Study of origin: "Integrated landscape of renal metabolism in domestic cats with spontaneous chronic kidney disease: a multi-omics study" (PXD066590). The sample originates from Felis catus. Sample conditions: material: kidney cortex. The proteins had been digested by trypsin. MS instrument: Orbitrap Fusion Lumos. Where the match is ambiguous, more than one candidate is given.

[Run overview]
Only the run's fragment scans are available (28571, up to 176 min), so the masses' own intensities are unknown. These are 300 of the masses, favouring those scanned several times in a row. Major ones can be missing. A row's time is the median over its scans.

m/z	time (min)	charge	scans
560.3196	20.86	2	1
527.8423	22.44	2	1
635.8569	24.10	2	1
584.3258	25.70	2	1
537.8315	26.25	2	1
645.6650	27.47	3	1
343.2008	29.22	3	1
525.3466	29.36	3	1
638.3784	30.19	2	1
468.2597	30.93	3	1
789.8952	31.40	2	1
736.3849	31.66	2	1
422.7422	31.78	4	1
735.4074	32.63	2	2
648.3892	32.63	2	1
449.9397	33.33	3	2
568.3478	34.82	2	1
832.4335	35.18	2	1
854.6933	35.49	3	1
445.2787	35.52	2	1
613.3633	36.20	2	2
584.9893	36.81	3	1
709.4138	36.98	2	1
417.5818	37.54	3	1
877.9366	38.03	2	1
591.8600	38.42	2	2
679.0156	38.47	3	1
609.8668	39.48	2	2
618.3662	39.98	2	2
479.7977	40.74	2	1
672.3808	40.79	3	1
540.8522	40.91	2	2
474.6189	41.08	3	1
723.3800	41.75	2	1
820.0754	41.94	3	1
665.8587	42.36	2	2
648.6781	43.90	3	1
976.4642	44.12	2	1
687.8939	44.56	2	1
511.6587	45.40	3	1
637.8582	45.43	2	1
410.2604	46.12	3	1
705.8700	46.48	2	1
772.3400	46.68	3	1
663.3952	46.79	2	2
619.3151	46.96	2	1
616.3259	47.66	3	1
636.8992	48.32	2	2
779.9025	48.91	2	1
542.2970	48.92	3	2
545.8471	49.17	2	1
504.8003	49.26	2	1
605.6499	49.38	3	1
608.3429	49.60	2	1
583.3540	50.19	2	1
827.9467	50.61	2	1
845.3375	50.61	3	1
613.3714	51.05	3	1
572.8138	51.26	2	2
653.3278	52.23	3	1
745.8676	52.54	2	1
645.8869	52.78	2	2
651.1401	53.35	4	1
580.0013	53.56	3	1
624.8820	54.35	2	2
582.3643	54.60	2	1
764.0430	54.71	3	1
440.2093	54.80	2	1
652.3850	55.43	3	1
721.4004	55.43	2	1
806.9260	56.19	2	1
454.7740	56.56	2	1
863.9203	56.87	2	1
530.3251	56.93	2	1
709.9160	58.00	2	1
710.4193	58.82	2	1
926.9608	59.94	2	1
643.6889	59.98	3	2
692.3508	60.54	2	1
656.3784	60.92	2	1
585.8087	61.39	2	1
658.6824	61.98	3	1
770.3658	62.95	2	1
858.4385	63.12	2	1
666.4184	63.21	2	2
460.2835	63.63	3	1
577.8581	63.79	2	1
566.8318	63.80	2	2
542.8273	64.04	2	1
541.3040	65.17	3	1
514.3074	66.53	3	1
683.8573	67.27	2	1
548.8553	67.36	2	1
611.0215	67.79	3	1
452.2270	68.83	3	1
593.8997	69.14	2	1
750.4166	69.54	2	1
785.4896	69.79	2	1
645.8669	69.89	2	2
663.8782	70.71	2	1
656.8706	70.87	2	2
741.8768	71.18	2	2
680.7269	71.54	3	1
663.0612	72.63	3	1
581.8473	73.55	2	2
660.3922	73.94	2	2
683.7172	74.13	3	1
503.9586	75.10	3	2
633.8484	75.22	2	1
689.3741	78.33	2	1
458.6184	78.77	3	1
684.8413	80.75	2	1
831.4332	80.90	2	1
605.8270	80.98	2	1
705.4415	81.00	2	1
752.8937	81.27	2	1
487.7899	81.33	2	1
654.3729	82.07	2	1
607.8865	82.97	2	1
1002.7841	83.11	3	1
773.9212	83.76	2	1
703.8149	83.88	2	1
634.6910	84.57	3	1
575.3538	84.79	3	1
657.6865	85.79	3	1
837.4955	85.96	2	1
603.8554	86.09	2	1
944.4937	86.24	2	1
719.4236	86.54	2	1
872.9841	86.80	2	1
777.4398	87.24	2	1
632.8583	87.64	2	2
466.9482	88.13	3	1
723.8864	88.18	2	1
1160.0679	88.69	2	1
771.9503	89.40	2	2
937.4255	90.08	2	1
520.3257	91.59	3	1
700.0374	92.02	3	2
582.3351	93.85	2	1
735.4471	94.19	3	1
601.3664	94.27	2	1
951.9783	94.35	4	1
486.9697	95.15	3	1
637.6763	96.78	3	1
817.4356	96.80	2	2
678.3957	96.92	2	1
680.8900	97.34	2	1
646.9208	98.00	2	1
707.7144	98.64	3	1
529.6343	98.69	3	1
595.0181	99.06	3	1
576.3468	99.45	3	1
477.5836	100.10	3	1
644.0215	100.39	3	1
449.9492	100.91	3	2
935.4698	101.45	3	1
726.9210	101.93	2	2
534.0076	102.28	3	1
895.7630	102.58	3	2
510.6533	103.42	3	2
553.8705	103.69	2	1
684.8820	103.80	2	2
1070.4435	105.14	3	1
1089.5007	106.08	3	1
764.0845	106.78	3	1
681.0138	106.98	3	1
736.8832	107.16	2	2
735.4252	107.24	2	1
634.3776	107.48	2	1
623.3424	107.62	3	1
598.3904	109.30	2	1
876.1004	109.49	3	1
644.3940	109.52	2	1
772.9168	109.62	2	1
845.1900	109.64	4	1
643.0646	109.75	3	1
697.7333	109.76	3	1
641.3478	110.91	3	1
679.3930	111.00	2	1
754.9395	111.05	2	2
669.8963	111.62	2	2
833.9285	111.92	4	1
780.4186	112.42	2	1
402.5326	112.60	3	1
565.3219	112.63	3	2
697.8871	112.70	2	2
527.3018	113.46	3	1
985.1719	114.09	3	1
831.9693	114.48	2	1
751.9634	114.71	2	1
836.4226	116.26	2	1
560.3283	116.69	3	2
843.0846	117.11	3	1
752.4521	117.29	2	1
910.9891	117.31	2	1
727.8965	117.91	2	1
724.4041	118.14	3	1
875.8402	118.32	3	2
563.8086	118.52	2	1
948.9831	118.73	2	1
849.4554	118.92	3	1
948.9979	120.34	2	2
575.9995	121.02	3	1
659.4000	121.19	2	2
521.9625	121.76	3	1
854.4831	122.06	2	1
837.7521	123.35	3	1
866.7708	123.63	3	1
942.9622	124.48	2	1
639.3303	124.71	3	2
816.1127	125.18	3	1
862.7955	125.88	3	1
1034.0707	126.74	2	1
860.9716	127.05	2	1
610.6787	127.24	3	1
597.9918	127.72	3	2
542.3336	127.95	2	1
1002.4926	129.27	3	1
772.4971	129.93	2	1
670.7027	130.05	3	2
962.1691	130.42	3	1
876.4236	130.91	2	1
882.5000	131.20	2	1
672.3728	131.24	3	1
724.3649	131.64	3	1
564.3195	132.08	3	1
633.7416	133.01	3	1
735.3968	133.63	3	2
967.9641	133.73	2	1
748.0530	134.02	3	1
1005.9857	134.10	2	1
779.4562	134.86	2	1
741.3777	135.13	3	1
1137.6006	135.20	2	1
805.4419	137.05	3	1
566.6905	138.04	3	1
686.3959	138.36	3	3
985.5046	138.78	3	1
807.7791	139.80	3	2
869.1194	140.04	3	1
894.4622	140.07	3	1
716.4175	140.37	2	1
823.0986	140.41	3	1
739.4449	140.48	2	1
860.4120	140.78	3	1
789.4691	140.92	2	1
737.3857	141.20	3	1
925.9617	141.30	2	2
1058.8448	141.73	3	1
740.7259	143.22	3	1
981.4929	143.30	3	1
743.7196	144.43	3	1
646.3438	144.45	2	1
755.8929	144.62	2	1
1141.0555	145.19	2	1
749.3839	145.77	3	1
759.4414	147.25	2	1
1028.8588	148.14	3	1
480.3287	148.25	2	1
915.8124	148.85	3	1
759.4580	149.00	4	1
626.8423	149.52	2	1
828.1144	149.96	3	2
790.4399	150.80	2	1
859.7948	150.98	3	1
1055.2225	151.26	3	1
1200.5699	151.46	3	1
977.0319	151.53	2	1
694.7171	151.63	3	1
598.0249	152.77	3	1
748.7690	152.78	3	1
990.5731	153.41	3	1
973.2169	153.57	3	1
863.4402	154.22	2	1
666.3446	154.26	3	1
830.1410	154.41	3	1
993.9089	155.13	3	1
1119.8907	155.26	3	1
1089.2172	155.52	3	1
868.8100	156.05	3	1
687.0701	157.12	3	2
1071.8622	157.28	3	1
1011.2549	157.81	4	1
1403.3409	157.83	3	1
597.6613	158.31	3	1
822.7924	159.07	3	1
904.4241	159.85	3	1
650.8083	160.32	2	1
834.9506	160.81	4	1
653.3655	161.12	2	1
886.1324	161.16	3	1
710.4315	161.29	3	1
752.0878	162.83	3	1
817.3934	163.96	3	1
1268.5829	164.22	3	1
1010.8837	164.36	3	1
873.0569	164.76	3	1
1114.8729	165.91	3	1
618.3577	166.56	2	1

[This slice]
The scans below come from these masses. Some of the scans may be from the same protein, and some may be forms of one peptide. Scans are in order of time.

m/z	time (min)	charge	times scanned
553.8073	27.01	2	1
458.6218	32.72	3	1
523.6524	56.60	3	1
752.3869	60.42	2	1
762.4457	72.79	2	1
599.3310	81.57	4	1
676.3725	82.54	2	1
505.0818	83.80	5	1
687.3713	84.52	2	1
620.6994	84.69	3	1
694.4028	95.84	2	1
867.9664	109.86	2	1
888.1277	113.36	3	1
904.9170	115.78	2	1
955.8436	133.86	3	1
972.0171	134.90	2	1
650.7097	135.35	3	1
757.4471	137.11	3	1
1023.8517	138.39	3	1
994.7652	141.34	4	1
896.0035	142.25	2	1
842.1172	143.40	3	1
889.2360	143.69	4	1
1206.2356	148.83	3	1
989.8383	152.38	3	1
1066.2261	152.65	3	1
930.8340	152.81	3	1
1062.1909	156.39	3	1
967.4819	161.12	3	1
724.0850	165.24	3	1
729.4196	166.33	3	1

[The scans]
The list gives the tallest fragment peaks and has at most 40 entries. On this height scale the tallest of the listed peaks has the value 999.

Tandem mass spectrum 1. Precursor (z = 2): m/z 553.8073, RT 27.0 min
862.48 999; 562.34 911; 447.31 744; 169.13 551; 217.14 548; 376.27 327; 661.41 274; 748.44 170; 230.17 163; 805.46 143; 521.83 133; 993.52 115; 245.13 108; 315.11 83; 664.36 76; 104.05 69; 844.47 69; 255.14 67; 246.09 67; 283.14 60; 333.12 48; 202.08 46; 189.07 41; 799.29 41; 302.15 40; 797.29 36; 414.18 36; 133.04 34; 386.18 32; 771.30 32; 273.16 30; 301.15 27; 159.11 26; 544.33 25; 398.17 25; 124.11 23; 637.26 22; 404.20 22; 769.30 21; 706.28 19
Assignments:
104.05 Imm-M
189.07 int. MG
202.08 int. GGS
217.14 a2
230.17 cleaved tag
245.13 b2
246.09 int. MGG
301.15 int. GGSV
302.15 b3
333.12 int. MGGS
376.27 y1
447.31 y2
544.33 y3-H2O
562.34 y3
661.41 y4
748.44 y5
805.46 y6
844.47 y7-H2O
862.48 y7
993.52 y8
Sequence: IMGGSVDAK[+229.1629], probability 0.99

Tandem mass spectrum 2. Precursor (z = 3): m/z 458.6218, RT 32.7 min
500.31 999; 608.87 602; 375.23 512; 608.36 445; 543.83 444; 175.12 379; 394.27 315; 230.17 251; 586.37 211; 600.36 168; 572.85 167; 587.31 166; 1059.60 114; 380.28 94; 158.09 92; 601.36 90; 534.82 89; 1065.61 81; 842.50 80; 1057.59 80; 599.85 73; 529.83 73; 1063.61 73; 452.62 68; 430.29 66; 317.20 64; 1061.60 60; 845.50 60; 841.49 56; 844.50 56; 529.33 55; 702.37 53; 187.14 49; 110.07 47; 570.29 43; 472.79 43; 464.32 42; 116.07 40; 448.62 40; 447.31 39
Assignments:
158.09 y1-NH3
175.12 y1
230.17 cleaved tag
317.20 b1
375.23 y3
394.27 b3(2+)
430.29 b2
452.62 precursor-H2O(3+)
472.79 y6(2+)
500.31 b5(2+)
529.33 y7(2+)
534.82 b6-H2O(2+)
543.83 b6(2+)
570.29 y5-NH3
587.31 y5
Sequence: [+229.1629]-SLK[+229.1629]PDSLR, probability 0.99

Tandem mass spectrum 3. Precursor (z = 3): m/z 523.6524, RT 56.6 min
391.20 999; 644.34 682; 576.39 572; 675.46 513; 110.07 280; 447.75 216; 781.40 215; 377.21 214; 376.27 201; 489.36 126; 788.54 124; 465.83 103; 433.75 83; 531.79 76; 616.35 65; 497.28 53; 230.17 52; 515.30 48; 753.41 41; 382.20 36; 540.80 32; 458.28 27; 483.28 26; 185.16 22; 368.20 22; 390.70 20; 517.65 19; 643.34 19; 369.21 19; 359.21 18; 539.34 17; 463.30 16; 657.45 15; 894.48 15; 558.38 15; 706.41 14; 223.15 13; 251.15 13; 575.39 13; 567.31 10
Assignments:
110.07 Imm-H
223.15 int. HL-CO
230.17 cleaved tag
251.15 int. HL
359.21 b1
376.27 y1
382.20 b5-H2O(2+)
391.20 b5(2+)
447.75 b6(2+)
458.28 b2
463.30 y6(2+)
489.36 y2
497.28 b7(2+)
515.30 b3
517.65 precursor-H2O(3+)
531.79 b8-H2O(2+)
540.80 b8(2+)
558.38 y3-H2O
576.39 y3
616.35 a4
644.34 b4
657.45 y4-H2O
675.46 y4
753.41 a5
781.40 b5
788.54 y5
894.48 b6
Sequence: [+229.1629]-EVGEHLVSIK[+229.1629], probability 0.99

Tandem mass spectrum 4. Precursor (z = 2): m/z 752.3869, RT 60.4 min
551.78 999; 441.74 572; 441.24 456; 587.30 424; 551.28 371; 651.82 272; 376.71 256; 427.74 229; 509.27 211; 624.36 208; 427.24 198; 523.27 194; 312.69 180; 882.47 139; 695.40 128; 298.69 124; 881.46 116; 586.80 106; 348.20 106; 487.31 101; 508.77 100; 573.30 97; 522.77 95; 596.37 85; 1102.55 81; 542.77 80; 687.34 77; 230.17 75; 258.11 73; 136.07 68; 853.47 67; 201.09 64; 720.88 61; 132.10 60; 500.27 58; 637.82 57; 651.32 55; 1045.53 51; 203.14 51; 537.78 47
Assignments: -
Sequence: unknown

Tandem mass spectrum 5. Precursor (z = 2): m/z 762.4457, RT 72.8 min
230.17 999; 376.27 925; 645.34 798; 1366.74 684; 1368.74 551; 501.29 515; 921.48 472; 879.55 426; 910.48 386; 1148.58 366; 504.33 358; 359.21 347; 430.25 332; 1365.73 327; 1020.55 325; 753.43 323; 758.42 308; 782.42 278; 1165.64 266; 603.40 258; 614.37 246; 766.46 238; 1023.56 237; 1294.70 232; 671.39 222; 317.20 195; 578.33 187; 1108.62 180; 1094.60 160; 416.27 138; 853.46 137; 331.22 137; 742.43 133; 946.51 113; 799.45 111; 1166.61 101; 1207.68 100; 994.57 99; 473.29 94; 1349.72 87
Assignments:
230.17 cleaved tag
317.20 b1
376.27 y1
416.27 b2
504.33 y2
603.40 y3
645.34 b4
753.43 precursor-H2O(2+)
758.42 b5
766.46 y4
879.55 y5
921.48 b6
994.57 y6
1020.55 b7
1108.62 y7
1207.68 y8
Sequence: [+229.1629]-SVNDLYVQK[+229.1629], probability 0.99
Looks chimeric with: [+229.1629]-EAALGAGFSDK[+229.1629] [z=2] - b2 430.25, b3 501.29, y3 578.33, b4 614.37, b5 671.39, b6 742.43, y5 782.42, b7 799.45, y6 853.46, y7 910.48, b8 946.51, y8 1023.56, y9 1094.60, y10 1165.64

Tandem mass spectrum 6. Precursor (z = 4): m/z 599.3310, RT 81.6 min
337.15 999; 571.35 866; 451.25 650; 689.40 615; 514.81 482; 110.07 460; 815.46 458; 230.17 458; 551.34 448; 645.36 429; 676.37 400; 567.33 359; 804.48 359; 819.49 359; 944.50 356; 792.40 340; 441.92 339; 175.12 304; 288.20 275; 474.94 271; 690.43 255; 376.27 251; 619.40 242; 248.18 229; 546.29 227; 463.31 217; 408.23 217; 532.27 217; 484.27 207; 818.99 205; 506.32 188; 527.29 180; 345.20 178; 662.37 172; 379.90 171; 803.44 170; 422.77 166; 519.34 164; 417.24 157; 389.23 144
Assignments:
110.07 Imm-H
175.12 y1
230.17 cleaved tag
288.20 y2
389.23 b6(3+)
408.23 y7(2+)
417.24 y3
422.77 b3(2+)
451.25 b8(3+)
484.27 b9(3+)
514.81 b5(2+)
527.29 b10(3+)
532.27 y4
546.29 b11(3+)
645.36 y5
676.37 b8(2+)
815.46 y7
944.50 y8
Sequence: [+229.1629]-EK[+229.1629]QPSHGEVEGLLDEIR, probability 0.99

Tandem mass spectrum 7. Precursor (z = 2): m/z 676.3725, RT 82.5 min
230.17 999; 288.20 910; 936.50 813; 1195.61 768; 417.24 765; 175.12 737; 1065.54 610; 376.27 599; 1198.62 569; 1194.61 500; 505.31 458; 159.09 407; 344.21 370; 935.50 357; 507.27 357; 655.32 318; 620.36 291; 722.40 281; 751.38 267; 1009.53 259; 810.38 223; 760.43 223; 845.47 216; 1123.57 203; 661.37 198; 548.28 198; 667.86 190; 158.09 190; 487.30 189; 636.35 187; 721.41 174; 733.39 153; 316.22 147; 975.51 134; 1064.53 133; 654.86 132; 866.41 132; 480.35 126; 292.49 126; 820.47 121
Assignments:
158.09 y1-NH3
175.12 y1
230.17 cleaved tag
288.20 y2
316.22 a1
344.21 b1
417.24 y3
507.27 b2
620.36 b3
721.41 b4
820.47 b5
845.47 y7
935.50 b6
1064.53 b7
Sequence: [+229.1629]-NYITVDELR, probability 0.99

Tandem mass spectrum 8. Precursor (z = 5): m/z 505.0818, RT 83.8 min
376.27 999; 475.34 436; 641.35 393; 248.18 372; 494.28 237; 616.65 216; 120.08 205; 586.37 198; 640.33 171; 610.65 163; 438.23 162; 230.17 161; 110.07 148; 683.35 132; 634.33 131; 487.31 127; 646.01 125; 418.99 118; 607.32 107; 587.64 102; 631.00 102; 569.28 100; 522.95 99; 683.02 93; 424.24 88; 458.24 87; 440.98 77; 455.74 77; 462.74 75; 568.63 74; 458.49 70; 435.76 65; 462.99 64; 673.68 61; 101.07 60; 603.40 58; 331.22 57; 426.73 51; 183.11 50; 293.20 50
Assignments: -
Sequence: unassigned

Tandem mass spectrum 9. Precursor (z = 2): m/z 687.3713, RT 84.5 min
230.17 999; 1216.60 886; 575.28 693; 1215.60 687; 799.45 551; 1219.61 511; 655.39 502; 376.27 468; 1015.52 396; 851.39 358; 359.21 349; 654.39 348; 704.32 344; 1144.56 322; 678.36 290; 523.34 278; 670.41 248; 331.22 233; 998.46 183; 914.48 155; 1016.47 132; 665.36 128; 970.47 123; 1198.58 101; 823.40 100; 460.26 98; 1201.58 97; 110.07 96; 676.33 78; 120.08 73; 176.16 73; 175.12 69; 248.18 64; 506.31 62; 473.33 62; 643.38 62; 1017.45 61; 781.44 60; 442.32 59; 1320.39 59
Assignments:
120.08 Imm-F
230.17 cleaved tag
331.22 a1
359.21 b1
376.27 y1
460.26 b2
506.31 y2-NH3
523.34 y2
575.28 b3
670.41 y3
676.33 a4
678.36 precursor-H2O(2+)
704.32 b4
781.44 y4-H2O
799.45 y4
823.40 a5
851.39 b5
914.48 y5
970.47 a6
998.46 b6
1015.52 y6
Sequence: [+229.1629]-ETDEFFK[+229.1629], probability 0.99

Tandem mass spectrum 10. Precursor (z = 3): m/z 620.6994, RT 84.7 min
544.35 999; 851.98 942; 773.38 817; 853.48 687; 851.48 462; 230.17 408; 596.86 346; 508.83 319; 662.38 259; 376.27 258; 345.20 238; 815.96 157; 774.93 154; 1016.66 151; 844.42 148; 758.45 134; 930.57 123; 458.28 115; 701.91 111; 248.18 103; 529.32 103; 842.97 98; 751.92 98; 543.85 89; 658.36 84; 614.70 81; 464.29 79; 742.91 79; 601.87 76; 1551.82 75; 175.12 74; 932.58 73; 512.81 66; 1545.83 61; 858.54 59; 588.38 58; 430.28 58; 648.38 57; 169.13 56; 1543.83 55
Assignments:
230.17 cleaved tag
345.20 b1
376.27 y1
430.28 a2
458.28 b2
508.83 y4(2+)
529.32 b3
544.35 y5(2+)
601.87 y6(2+)
614.70 precursor-H2O(3+)
658.36 b4
701.91 y8(2+)
742.91 b9(2+)
758.45 y9(2+)
773.38 b5
844.42 b6
1016.66 y4
Sequence: [+229.1629]-DLAEDAPWK[+229.1629]K[+229.1629], probability 0.99

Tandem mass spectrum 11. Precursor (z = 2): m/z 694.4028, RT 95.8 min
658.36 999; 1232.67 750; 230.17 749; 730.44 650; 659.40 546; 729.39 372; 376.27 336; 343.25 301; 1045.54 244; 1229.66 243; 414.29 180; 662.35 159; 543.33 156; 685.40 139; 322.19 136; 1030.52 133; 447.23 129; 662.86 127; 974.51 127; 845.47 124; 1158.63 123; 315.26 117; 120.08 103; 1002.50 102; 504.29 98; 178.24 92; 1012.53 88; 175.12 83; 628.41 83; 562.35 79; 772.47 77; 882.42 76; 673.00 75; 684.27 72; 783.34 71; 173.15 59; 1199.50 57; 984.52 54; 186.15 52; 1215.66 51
Assignments:
230.17 cleaved tag
315.26 a1
343.25 b1
376.27 y1
414.29 b2
543.33 b3
562.35 y2
658.36 b4
659.40 y3
685.40 precursor-H2O(2+)
729.39 b5
730.44 y4
845.47 y5
974.51 y6
984.52 a7
1012.53 b7
1045.54 y7
Sequence: [+229.1629]-LAEDAPWK[+229.1629], probability 0.99

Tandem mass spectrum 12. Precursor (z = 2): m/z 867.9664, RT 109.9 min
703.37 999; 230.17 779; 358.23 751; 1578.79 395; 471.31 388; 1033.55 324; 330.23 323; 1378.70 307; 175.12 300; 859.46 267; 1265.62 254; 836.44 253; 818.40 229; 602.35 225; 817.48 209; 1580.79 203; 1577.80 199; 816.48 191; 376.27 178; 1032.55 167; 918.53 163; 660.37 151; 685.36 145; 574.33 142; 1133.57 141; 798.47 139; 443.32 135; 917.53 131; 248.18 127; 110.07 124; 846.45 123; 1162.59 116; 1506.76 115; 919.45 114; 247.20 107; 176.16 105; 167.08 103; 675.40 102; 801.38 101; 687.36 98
Assignments:
175.12 y1
230.17 cleaved tag
330.23 a1
358.23 b1
443.32 a2
471.31 b2
574.33 y5
602.35 b3
685.36 y6-H2O
703.37 y6
798.47 b5-H2O
801.38 y7-NH3
816.48 b5
818.40 y7
859.46 precursor-NH3(2+)
917.53 b6
919.45 y8
1032.55 b7
1133.57 y10
Sequence: [+229.1629]-QLMTLTN[+0.9840]ELSQAR, probability 0.99

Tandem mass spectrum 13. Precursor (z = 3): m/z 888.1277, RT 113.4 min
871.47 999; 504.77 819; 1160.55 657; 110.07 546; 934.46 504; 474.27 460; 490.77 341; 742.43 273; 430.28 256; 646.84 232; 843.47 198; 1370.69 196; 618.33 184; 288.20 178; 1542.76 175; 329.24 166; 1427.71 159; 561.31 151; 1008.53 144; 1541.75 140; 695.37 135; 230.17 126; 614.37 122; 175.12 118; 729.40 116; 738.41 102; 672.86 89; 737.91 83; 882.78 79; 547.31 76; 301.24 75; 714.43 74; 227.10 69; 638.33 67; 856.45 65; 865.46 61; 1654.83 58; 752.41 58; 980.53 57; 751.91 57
Assignments:
110.07 Imm-H
175.12 y1
227.10 int. PE
230.17 cleaved tag
288.20 y2
301.24 a1
329.24 b1
430.28 b2
474.27 y4
504.77 b7(2+)
561.31 b8(2+)
614.37 b4
618.33 b9(2+)
638.33 b10-NH3(2+)
646.84 b10(2+)
695.37 b11(2+)
714.43 a5
742.43 b5
751.91 b12(2+)
752.41 b12(2+) 13C
843.47 a6
856.45 b14-NH3(2+)
871.47 b6
934.46 y8
980.53 a7
1008.53 b7
1160.55 y10
1370.69 y12
1427.71 y13
1541.75 y14
1542.76 y14 13C
1654.83 y15
Sequence: [+229.1629]-VTPSQEHLNGPLPEPFTN[+0.9840]GEIR, probability 0.98

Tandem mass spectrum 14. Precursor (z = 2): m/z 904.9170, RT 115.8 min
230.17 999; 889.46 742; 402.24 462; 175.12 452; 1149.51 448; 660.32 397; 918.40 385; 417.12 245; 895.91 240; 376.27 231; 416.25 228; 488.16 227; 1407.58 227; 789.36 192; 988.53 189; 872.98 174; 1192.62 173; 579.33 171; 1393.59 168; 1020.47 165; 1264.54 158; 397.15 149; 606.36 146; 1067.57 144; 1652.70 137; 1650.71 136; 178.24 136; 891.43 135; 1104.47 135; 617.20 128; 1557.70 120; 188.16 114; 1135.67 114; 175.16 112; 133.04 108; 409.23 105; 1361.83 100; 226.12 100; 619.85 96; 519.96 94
Assignments:
175.12 y1
230.17 cleaved tag
402.24 y3
416.25 b1
660.32 b3
789.36 b4
891.43 y7
895.91 precursor-H2O(2+)
918.40 b5
1020.47 y8
1104.47 b6
1149.51 y9
1264.54 y10
1393.59 y11
1407.58 b9
Sequence: [+229.1629]-WEDEEWSTDLNR, probability 0.99

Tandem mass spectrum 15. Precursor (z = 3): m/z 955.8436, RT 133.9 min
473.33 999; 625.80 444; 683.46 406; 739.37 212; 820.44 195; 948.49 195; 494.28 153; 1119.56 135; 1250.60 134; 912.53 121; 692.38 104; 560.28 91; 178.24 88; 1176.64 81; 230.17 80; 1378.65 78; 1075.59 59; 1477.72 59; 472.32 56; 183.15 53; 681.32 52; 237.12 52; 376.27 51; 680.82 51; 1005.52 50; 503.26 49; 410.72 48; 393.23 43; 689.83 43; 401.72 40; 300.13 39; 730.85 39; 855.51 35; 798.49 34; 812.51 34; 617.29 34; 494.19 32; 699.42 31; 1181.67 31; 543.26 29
Assignments:
230.17 cleaved tag
300.13 int. QGN
376.27 y1
393.23 b1
473.33 y2
494.28 b2
683.46 y4
692.38 b4
798.49 y5
820.44 b5
855.51 y6
912.53 y7
948.49 b6
1005.52 b7
1075.59 y8
1119.56 b8
1176.64 y9
1250.60 b9
1378.65 b10
1477.72 b11
Sequence: [+229.1629]-YTPTQQGNMQVLVTYGGDPIPK[+229.1629], probability 0.99

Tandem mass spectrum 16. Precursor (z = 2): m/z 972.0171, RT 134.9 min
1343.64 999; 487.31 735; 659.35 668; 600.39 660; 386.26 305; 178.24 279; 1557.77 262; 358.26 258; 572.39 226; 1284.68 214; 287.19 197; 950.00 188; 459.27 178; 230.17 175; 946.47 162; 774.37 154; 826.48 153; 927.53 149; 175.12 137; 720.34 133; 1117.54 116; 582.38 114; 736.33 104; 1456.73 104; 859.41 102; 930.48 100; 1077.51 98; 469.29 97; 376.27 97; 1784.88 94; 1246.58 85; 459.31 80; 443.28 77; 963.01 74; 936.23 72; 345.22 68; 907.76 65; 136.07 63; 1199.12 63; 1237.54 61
Assignments:
175.12 y1
230.17 cleaved tag
287.19 b1
345.22 y3
358.26 a2
386.26 b2
459.27 y4
459.31 a3
469.29 b3-H2O
487.31 b3
572.39 a4
582.38 b4-H2O
600.39 b4
659.35 y6
774.37 y7
826.48 b6
927.53 b7
963.01 precursor-H2O(2+)
1117.54 y10
1246.58 y11
1284.68 b10
1343.64 y12
1456.73 y13
1557.77 y14
Sequence: [+229.1629]-GVTLPETIEDAENLGR, probability 0.99

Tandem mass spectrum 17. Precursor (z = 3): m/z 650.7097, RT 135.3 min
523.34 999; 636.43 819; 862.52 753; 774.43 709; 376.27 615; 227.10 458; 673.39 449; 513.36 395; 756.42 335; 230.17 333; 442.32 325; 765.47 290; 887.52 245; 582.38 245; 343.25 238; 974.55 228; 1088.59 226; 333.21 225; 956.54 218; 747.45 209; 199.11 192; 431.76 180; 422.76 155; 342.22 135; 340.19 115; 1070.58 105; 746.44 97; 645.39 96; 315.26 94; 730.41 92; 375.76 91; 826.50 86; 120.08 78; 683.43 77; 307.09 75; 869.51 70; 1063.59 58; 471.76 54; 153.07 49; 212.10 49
Assignments:
120.08 Imm-F
199.11 int. PE-CO
212.10 int. NP
227.10 int. PE
230.17 cleaved tag
315.26 a1
340.19 int. PEL
343.25 b1
376.27 y1
422.76 y5-H2O(2+)
431.76 y5(2+)
442.32 b2
513.36 b3
523.34 y2
636.43 y3
645.39 a4
673.39 b4
746.44 a5
747.45 y4-H2O
756.42 b5-H2O
765.47 y4
774.43 b5
862.52 y5
869.51 b6-H2O
887.52 b6
956.54 b7-H2O
974.55 b7
1063.59 y7
1070.58 b8-H2O
1088.59 b8
Sequence: [+229.1629]-IVAC[+57.0215]TLSNPELFK[+229.1629], probability 0.99

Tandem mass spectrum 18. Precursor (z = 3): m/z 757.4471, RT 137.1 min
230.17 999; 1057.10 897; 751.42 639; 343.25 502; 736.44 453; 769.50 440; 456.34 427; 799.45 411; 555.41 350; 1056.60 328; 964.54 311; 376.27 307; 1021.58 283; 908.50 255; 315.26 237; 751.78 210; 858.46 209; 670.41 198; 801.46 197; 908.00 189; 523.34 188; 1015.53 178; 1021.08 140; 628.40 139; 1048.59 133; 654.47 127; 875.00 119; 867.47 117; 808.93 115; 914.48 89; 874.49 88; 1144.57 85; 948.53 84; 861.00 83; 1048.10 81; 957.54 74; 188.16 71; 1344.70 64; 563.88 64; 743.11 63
Relative to scan 9, the neutral mass is about 896.59 Da heavier. The peaks in common include scan 9's y1, y2, y3, y4, y5 and y6.
Assignments:
230.17 cleaved tag
315.26 a1
343.25 b1
376.27 y1
456.34 b2
523.34 y2
555.41 b3
563.88 b6(2+)
628.40 b7(2+)
654.47 b4
670.41 y3
736.44 b9(2+)
751.42 y8(2+)
751.78 precursor-NH3(3+)
769.50 b5
799.45 y4
808.93 y9(2+)
858.46 y10(2+)
874.49 b11(2+)
875.00 b11(2+) 13C
908.00 y11(2+)
908.50 y11(2+) 13C
914.48 y5
964.54 y12(2+)
1015.53 y6
1144.57 y7
Sequence: [+229.1629]-LLVVDK[+229.1629]ETDEFFK[+229.1629], probability 0.99

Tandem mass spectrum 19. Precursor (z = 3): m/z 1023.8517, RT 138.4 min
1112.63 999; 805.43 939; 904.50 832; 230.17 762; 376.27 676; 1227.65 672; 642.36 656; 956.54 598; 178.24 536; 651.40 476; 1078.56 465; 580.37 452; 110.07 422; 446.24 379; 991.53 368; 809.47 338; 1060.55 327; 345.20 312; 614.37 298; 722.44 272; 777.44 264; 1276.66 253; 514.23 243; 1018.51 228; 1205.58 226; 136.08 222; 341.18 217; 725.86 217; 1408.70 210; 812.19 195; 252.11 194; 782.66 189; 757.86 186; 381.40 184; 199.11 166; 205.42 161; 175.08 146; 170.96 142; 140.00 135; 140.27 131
Assignments:
110.07 Imm-H
136.08 Imm-Y
199.11 int. TP
230.17 cleaved tag
252.11 int. NH
345.20 b1
376.27 y1
446.24 b2
514.23 int. PTWE
580.37 y3
614.37 a4
642.36 b4
651.40 y4
722.44 y5
777.44 a5
805.43 b5
809.47 y6
904.50 b6
956.54 y7
991.53 b7
1060.55 b8-H2O
1078.56 b8
1112.63 y9
1205.58 y20-H2O(2+)
1227.65 y10
1276.66 b10
Sequence: [+229.1629]-DTPVYVSSPTWENHN[+0.9840]GVFSAAGFK[+229.1629], probability 0.90

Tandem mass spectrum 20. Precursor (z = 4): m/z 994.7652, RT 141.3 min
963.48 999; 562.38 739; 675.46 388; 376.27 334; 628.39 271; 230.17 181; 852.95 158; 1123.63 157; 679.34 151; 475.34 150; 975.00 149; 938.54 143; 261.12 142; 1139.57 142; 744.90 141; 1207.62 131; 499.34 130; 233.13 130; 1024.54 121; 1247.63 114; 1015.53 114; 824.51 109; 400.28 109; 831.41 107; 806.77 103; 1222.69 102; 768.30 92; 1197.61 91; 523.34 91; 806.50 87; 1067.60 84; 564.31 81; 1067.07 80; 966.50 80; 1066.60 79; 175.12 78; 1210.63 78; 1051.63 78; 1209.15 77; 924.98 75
Assignments:
230.17 cleaved tag
233.13 int. PY-CO
261.12 int. PY
376.27 y1
400.28 b2
475.34 y2
499.34 b3
562.38 y3
628.39 b4
675.46 y4
806.50 y5
824.51 b6
938.54 b7
1015.53 b18-NH3(2+)
1051.63 b8
1066.60 y7
1067.60 y7 13C
1123.63 y8
1197.61 b21-H2O(2+)
Sequence: [+229.1629]-GLVEPVNIVDNGDGTHTVTYTPSQEGPYMISVK[+229.1629], probability 0.90

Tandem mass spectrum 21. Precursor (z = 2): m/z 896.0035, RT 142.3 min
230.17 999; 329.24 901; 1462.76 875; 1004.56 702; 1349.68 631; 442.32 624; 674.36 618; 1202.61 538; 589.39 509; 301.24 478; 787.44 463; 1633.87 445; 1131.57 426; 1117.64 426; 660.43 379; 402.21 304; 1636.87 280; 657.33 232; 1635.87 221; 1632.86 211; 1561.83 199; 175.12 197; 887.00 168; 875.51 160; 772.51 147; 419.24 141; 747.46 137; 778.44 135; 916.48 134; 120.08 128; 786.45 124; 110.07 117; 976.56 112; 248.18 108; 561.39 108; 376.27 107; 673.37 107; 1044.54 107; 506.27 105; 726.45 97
Assignments:
120.08 Imm-F
175.12 y1
230.17 cleaved tag
301.24 a1
329.24 b1
402.21 y3-NH3
419.24 y3
442.32 b2
506.27 y4
561.39 a3
589.39 b3
657.33 y6-NH3
660.43 b4
674.36 y6
747.46 b5
787.44 y7
875.51 b6
887.00 precursor-H2O(2+)
916.48 y8
976.56 a7
1004.56 b7
1044.54 y9
1117.64 b8
1131.57 y10
1202.61 y11
1349.68 y12
1462.76 y13
Sequence: [+229.1629]-VLFASQEIPASPFR, probability 0.99

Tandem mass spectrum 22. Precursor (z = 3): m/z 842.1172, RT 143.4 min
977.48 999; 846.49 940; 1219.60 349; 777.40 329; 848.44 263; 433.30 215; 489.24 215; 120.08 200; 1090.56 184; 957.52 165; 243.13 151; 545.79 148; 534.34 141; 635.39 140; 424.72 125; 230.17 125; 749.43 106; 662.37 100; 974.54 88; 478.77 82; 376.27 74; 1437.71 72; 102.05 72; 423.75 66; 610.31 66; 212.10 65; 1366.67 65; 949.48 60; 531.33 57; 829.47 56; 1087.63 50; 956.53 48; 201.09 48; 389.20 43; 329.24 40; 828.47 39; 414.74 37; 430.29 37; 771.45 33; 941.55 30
Assignments:
102.05 Imm-E
120.08 Imm-F
201.09 int. AE
212.10 int. PN
230.17 cleaved tag
243.13 int. EL
329.24 b1
376.27 y1
414.74 y6-H2O(2+)
423.75 y6(2+)
430.29 b2
433.30 y2
478.77 y7-H2O(2+)
531.33 b3
534.34 y3
635.39 y4
662.37 b4
749.43 y5
777.40 b5
828.47 y6-H2O
829.47 y6-NH3
846.49 y6
848.44 b6
949.48 a7
956.53 y7-H2O
957.52 y7-NH3
974.54 y7
977.48 b7
1087.63 y8
1090.56 b8
1219.60 b9
1366.67 b10
1437.71 b11
Sequence: [+229.1629]-VTTMDAELEFAIQPNTTGK[+229.1629], probability 0.99

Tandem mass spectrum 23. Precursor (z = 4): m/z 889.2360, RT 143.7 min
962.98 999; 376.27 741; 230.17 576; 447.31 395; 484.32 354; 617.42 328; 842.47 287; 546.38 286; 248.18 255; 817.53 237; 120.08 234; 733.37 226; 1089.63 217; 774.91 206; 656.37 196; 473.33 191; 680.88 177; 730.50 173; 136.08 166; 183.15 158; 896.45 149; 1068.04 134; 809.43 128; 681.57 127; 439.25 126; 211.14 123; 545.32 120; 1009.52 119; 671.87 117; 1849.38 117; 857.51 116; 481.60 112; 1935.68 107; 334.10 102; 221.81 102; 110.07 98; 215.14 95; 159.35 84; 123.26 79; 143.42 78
Assignments:
120.08 Imm-F
183.15 int. PI-CO
211.14 int. PI
230.17 cleaved tag
376.27 y1
439.25 int. DPIL
447.31 y2
545.32 b6(2+)
546.38 y3
617.42 y4
671.87 b9-H2O(2+)
680.88 b9(2+)
730.50 y5
774.91 b11(2+)
809.43 b12-H2O(2+)
817.53 y6
896.45 b14-H2O(2+)
962.98 b15(2+)
1068.04 b17(2+)
1089.63 b6
Sequence: [+229.1629]-K[+229.1629]QDSTAPSSTSSSSDPILDFNISLAVAK[+229.1629], probability 0.90

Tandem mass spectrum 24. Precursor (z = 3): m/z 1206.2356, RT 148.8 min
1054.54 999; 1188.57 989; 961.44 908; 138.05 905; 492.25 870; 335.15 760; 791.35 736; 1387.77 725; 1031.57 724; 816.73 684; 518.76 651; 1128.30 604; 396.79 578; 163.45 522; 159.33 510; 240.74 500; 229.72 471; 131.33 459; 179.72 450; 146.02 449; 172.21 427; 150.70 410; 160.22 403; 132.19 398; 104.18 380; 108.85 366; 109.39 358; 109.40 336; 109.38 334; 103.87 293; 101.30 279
Assignments:
335.15 y2
492.25 b7(2+)
518.76 b8-H2O(2+)
791.35 y8
961.44 y10
1054.54 b8
1188.57 y13
Sequence: [+229.1629]-GHTELDTAFM[+15.9949]YSDGQSESILGGLGLGLGGGDC[+57.0215]R picked at isotope +1, probability 0.60

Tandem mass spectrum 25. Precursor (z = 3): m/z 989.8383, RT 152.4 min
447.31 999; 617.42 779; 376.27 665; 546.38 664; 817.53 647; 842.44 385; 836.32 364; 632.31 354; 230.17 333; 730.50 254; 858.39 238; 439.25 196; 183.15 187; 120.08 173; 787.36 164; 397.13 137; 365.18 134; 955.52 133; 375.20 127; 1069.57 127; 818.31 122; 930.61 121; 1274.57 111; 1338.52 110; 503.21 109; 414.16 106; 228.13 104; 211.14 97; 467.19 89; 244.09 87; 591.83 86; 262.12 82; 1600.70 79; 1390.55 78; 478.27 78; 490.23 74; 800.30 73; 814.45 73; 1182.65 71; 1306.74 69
Relative to scan 23, the neutral mass is about 586.42 Da lighter. The peaks in common include that scan's y1, y2, y3, y4, y5 and y6. Shifted by that mass: that scan's b6 to 503.21 (b5 here).
Assignments:
120.08 Imm-F
183.15 int. PI-CO
211.14 int. PI
228.13 int. NI
230.17 cleaved tag
244.09 b2
262.12 int. FN
375.20 int. FNI
376.27 y1
414.16 b4-H2O
439.25 int. DPIL
447.31 y2
490.23 int. LDFN
503.21 b5
546.38 y3
617.42 y4
730.50 y5
817.53 y6
930.61 y7
1306.74 y10
1338.52 b14
Sequence: QDSTAPSSTSSSSDPILDFNISLAVAK[+229.1629], probability 0.90

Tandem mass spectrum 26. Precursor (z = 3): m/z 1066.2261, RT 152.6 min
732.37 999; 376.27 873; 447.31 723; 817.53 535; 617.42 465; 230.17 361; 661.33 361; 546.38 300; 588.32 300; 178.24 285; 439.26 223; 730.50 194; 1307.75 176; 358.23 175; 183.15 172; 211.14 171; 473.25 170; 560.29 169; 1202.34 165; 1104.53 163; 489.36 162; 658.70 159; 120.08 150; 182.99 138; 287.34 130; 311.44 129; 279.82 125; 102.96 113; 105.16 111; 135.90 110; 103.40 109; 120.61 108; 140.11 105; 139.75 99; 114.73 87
Against scan 25, this peptide measures about 229.16 Da heavier. Recurring here: that scan's y1, y2, y3, y4, y5 and y6. Moved by the same mass: scan 25's b2 to 473.25, b5 to 732.37.
Assignments:
120.08 Imm-F
183.15 int. PI-CO
211.14 int. PI
230.17 cleaved tag
358.23 b1
376.27 y1
439.26 int. DPIL
447.31 y2
473.25 b2
546.38 y3
560.29 b3
617.42 y4
661.33 b4
730.50 y5
732.37 b5
817.53 y6
1104.53 b9
Sequence: [+229.1629]-QDSTAPSSTSSSSDPILDFNISLAVAK[+229.1629], probability 0.90

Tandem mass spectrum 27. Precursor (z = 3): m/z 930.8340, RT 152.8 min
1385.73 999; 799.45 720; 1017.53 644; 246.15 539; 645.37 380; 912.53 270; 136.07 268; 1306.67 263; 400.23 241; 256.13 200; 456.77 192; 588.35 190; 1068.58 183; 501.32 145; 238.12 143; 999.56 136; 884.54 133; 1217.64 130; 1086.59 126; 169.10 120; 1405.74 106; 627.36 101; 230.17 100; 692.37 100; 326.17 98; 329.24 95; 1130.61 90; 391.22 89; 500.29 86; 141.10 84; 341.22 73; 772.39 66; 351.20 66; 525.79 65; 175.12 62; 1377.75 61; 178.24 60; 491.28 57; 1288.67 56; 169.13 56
Assignments:
136.07 Imm-Y
141.10 int. PA-CO
169.10 int. PA
175.12 y1
230.17 cleaved tag
238.12 int. PAS-H2O
246.15 y2
256.13 int. PAS
326.17 int. PVE
329.24 b1
501.32 b3
588.35 b4
627.36 b5-H2O
645.37 b5
692.37 y6
799.45 b7
884.54 a8
912.53 b8
999.56 b9
1017.53 y9
1068.58 b10-H2O
1086.59 b10
1130.61 y10
1217.64 y11
1306.67 b12
1377.75 a13
1385.73 y13
1405.74 b13
Sequence: [+229.1629]-VTASGPGLSSYGVPASLPVEFAIDAR, probability 0.99

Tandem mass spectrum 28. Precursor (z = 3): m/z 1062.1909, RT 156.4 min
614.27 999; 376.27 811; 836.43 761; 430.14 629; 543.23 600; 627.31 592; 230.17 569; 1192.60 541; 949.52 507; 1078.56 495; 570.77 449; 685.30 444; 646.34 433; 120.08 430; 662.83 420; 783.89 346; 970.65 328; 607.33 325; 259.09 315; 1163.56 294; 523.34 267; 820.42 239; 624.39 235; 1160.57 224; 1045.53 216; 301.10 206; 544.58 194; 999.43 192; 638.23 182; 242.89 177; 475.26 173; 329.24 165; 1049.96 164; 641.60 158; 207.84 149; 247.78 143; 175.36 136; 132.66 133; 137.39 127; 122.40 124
Assignments:
120.08 Imm-F
230.17 cleaved tag
329.24 b1
376.27 y1
523.34 y2
607.33 b3
624.39 y3
836.43 b5
949.52 b6
1045.53 y6
1078.56 b7
1192.60 b8
Sequence: [+229.1629]-VYDTQLENVEAFEGLSDFC[+57.0215]NTFK[+229.1629], probability 0.99

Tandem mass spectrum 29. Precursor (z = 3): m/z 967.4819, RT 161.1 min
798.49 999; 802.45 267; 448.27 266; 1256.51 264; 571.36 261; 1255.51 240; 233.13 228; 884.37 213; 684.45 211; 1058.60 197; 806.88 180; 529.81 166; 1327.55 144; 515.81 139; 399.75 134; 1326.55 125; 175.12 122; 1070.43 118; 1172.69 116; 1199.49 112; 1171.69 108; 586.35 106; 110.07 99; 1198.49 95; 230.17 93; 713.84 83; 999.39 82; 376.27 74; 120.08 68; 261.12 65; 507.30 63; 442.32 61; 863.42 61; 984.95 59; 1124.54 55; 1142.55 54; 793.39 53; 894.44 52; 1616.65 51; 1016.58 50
Assignments: -
Sequence: unassigned
Part of the spectrum fits: [+229.1629]-VIEINPYLLGTMAGGAADC[+57.0215]SFWER [z=3] - y1 175.12, b2 442.32, b3 571.36, b4 684.45, b5 798.49, y6 884.37, y7 999.39, b7 1058.60, y8 1070.43, b8 1171.69, y10 1198.49, y11 1255.51, y12 1326.55

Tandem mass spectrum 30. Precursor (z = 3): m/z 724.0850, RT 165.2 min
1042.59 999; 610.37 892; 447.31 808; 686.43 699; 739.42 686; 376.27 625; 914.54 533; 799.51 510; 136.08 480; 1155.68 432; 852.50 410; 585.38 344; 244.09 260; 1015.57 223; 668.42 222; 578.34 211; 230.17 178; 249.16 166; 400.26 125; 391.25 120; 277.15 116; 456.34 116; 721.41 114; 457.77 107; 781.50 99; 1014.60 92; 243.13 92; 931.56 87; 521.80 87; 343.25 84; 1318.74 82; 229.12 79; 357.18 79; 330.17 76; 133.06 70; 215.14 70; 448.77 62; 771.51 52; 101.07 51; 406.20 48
Assignments:
101.07 Imm-Q
136.08 Imm-Y
215.14 int. TI
229.12 int. ID
230.17 cleaved tag
243.13 int. LE
244.09 int. DQ
249.16 int. LY-CO
277.15 int. LY
330.17 int. TID
343.25 b1
357.18 int. IDQ
376.27 y1
406.20 int. YLE
447.31 y2
456.34 b2
585.38 b3
610.37 y3
668.42 b4-H2O
686.43 b4
721.41 y4-H2O
739.42 y4
771.51 a5
781.50 b5-H2O
799.51 b5
852.50 y5
914.54 b6
1014.60 a7
1015.57 y6
1042.59 b7
1155.68 b8
1318.74 b9
Sequence: [+229.1629]-LLETIDQLYLEYAK[+229.1629], probability 0.99

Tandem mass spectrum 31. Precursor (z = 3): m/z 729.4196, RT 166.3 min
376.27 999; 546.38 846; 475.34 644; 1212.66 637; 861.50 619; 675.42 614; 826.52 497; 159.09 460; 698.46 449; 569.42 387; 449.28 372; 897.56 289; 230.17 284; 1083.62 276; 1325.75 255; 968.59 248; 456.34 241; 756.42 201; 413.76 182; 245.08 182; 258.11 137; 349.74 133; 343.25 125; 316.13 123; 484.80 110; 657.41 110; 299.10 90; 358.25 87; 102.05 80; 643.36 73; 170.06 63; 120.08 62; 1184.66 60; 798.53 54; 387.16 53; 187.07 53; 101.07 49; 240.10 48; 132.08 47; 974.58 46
Assignments:
101.07 Imm-Q
102.05 Imm-E
159.09 Imm-W
187.07 int. AD
230.17 cleaved tag
240.10 int. EQ-H2O
245.08 int. DE
258.11 int. EQ
316.13 int. WE
343.25 b1
376.27 y1
387.16 int. WEA
456.34 b2
475.34 y2
546.38 y3
569.42 b3
657.41 y4-H2O
675.42 y4
698.46 b4
798.53 a5
826.52 b5
861.50 y5
897.56 b6
968.59 b7
974.58 y6
1083.62 b8
1184.66 a9
1212.66 b9
1325.75 b10
Sequence: [+229.1629]-LLLEQAADEIWEAVK[+229.1629], probability 0.99

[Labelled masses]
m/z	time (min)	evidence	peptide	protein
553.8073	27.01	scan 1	IMGGSVDAK[+229.1629]	Haptoglobin (E3UTY9)
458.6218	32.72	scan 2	[+229.1629]-SLK[+229.1629]PDSLR	NADP-dependent oxidoreductase domain-containing protein (A0ABI7ZPU9)
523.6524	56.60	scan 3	[+229.1629]-EVGEHLVSIK[+229.1629]	FLNB
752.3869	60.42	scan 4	not assigned	-
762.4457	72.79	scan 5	[+229.1629]-SVNDLYVQK[+229.1629]	SERPIND1
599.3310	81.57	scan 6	[+229.1629]-EK[+229.1629]QPSHGEVEGLLDEIR	LGALS3BP
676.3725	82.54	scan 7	[+229.1629]-NYITVDELR	ACTN1
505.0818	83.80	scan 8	not assigned	-
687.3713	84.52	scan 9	[+229.1629]-ETDEFFK[+229.1629]	SLC9A3R1
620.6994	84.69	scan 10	[+229.1629]-DLAEDAPWK[+229.1629]K[+229.1629]	FLNB
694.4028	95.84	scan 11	[+229.1629]-LAEDAPWK[+229.1629]	FLNB
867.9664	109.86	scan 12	[+229.1629]-QLMTLTN[+0.9840]ELSQAR	EZR
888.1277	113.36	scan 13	[+229.1629]-VTPSQEHLNGPLPEPFTN[+0.9840]GEIR	SLC9A3R1
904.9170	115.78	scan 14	[+229.1629]-WEDEEWSTDLNR	DYSF
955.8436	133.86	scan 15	[+229.1629]-YTPTQQGNMQVLVTYGGDPIPK[+229.1629]	FLNB
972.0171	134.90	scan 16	[+229.1629]-GVTLPETIEDAENLGR	SLC22A1
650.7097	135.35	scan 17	[+229.1629]-IVAC[+57.0215]TLSNPELFK[+229.1629]	GOT1
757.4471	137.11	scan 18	[+229.1629]-LLVVDK[+229.1629]ETDEFFK[+229.1629]	SLC9A3R1
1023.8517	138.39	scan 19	[+229.1629]-DTPVYVSSPTWENHN[+0.9840]GVFSAAGFK[+229.1629]	GOT1
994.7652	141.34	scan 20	[+229.1629]-GLVEPVNIVDNGDGTHTVTYTPSQEGPYMISVK[+229.1629]	FLNB
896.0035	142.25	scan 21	[+229.1629]-VLFASQEIPASPFR	FLNB
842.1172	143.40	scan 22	[+229.1629]-VTTMDAELEFAIQPNTTGK[+229.1629]	EZR
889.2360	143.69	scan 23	[+229.1629]-K[+229.1629]QDSTAPSSTSSSSDPILDFNISLAVAK[+229.1629]	SLC9A3R1
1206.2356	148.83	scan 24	[+229.1629]-GHTELDTAFM[+15.9949]YSDGQSESILGGLGLGLGGGDC[+57.0215]R picked at isotope +1 (uncertain)	NADP-dependent oxidoreductase domain-containing protein (A0ABI7ZPU9), if the peptide is right
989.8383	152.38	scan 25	QDSTAPSSTSSSSDPILDFNISLAVAK[+229.1629]	SLC9A3R1
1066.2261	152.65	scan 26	[+229.1629]-QDSTAPSSTSSSSDPILDFNISLAVAK[+229.1629]	SLC9A3R1
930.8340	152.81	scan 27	[+229.1629]-VTASGPGLSSYGVPASLPVEFAIDAR	FLNB
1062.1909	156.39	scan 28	[+229.1629]-VYDTQLENVEAFEGLSDFC[+57.0215]NTFK[+229.1629]	DYSF
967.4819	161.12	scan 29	not assigned	-
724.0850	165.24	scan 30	[+229.1629]-LLETIDQLYLEYAK[+229.1629]	ACTN1
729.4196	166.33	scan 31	[+229.1629]-LLLEQAADEIWEAVK[+229.1629]	CPT2

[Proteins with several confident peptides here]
- Scans 3, 10, 11, 15, 20, 21 and 27: 7 peptides of Calponin-homology (CH) domain-containing protein (FLNB, A0ABI7YC43). These scans cover residues 7-16, 823-836, 910-931, 1495-1527, 1551-1576 and 2001-2010 of its 2633 residues.
- Scans 7 and 30: 2 peptides of Actinin alpha 1 (ACTN1, A0ABI8ADT8). These scans cover residues 512-525 and 872-880 of its 923 residues.
- Scans 9, 13, 18, 23, 25 and 26: 5 peptides of Na(+)/H(+) exchange regulatory cofactor NHE-RF (SLC9A3R1, A0ABI8AF27). These scans cover residues 235-247, 251-272 and 312-339 of its 366 residues.
- Scans 12 and 22: 2 peptides of FERM domain-containing protein (EZR, A0ABI7YBG6). These scans cover residues 9-27 and 530-542 of its 603 residues.
- Scans 14 and 28: 2 peptides of C2 domain-containing protein (DYSF, A0ABI7XT33). These scans cover residues 1014-1025 and 1545-1567 of its 2121 residues.
- Scans 17 and 19: 2 peptides of Aspartate aminotransferase (GOT1, A0ABI7YEG4). These scans cover residues 131-154 and 306-318 of its 413 residues.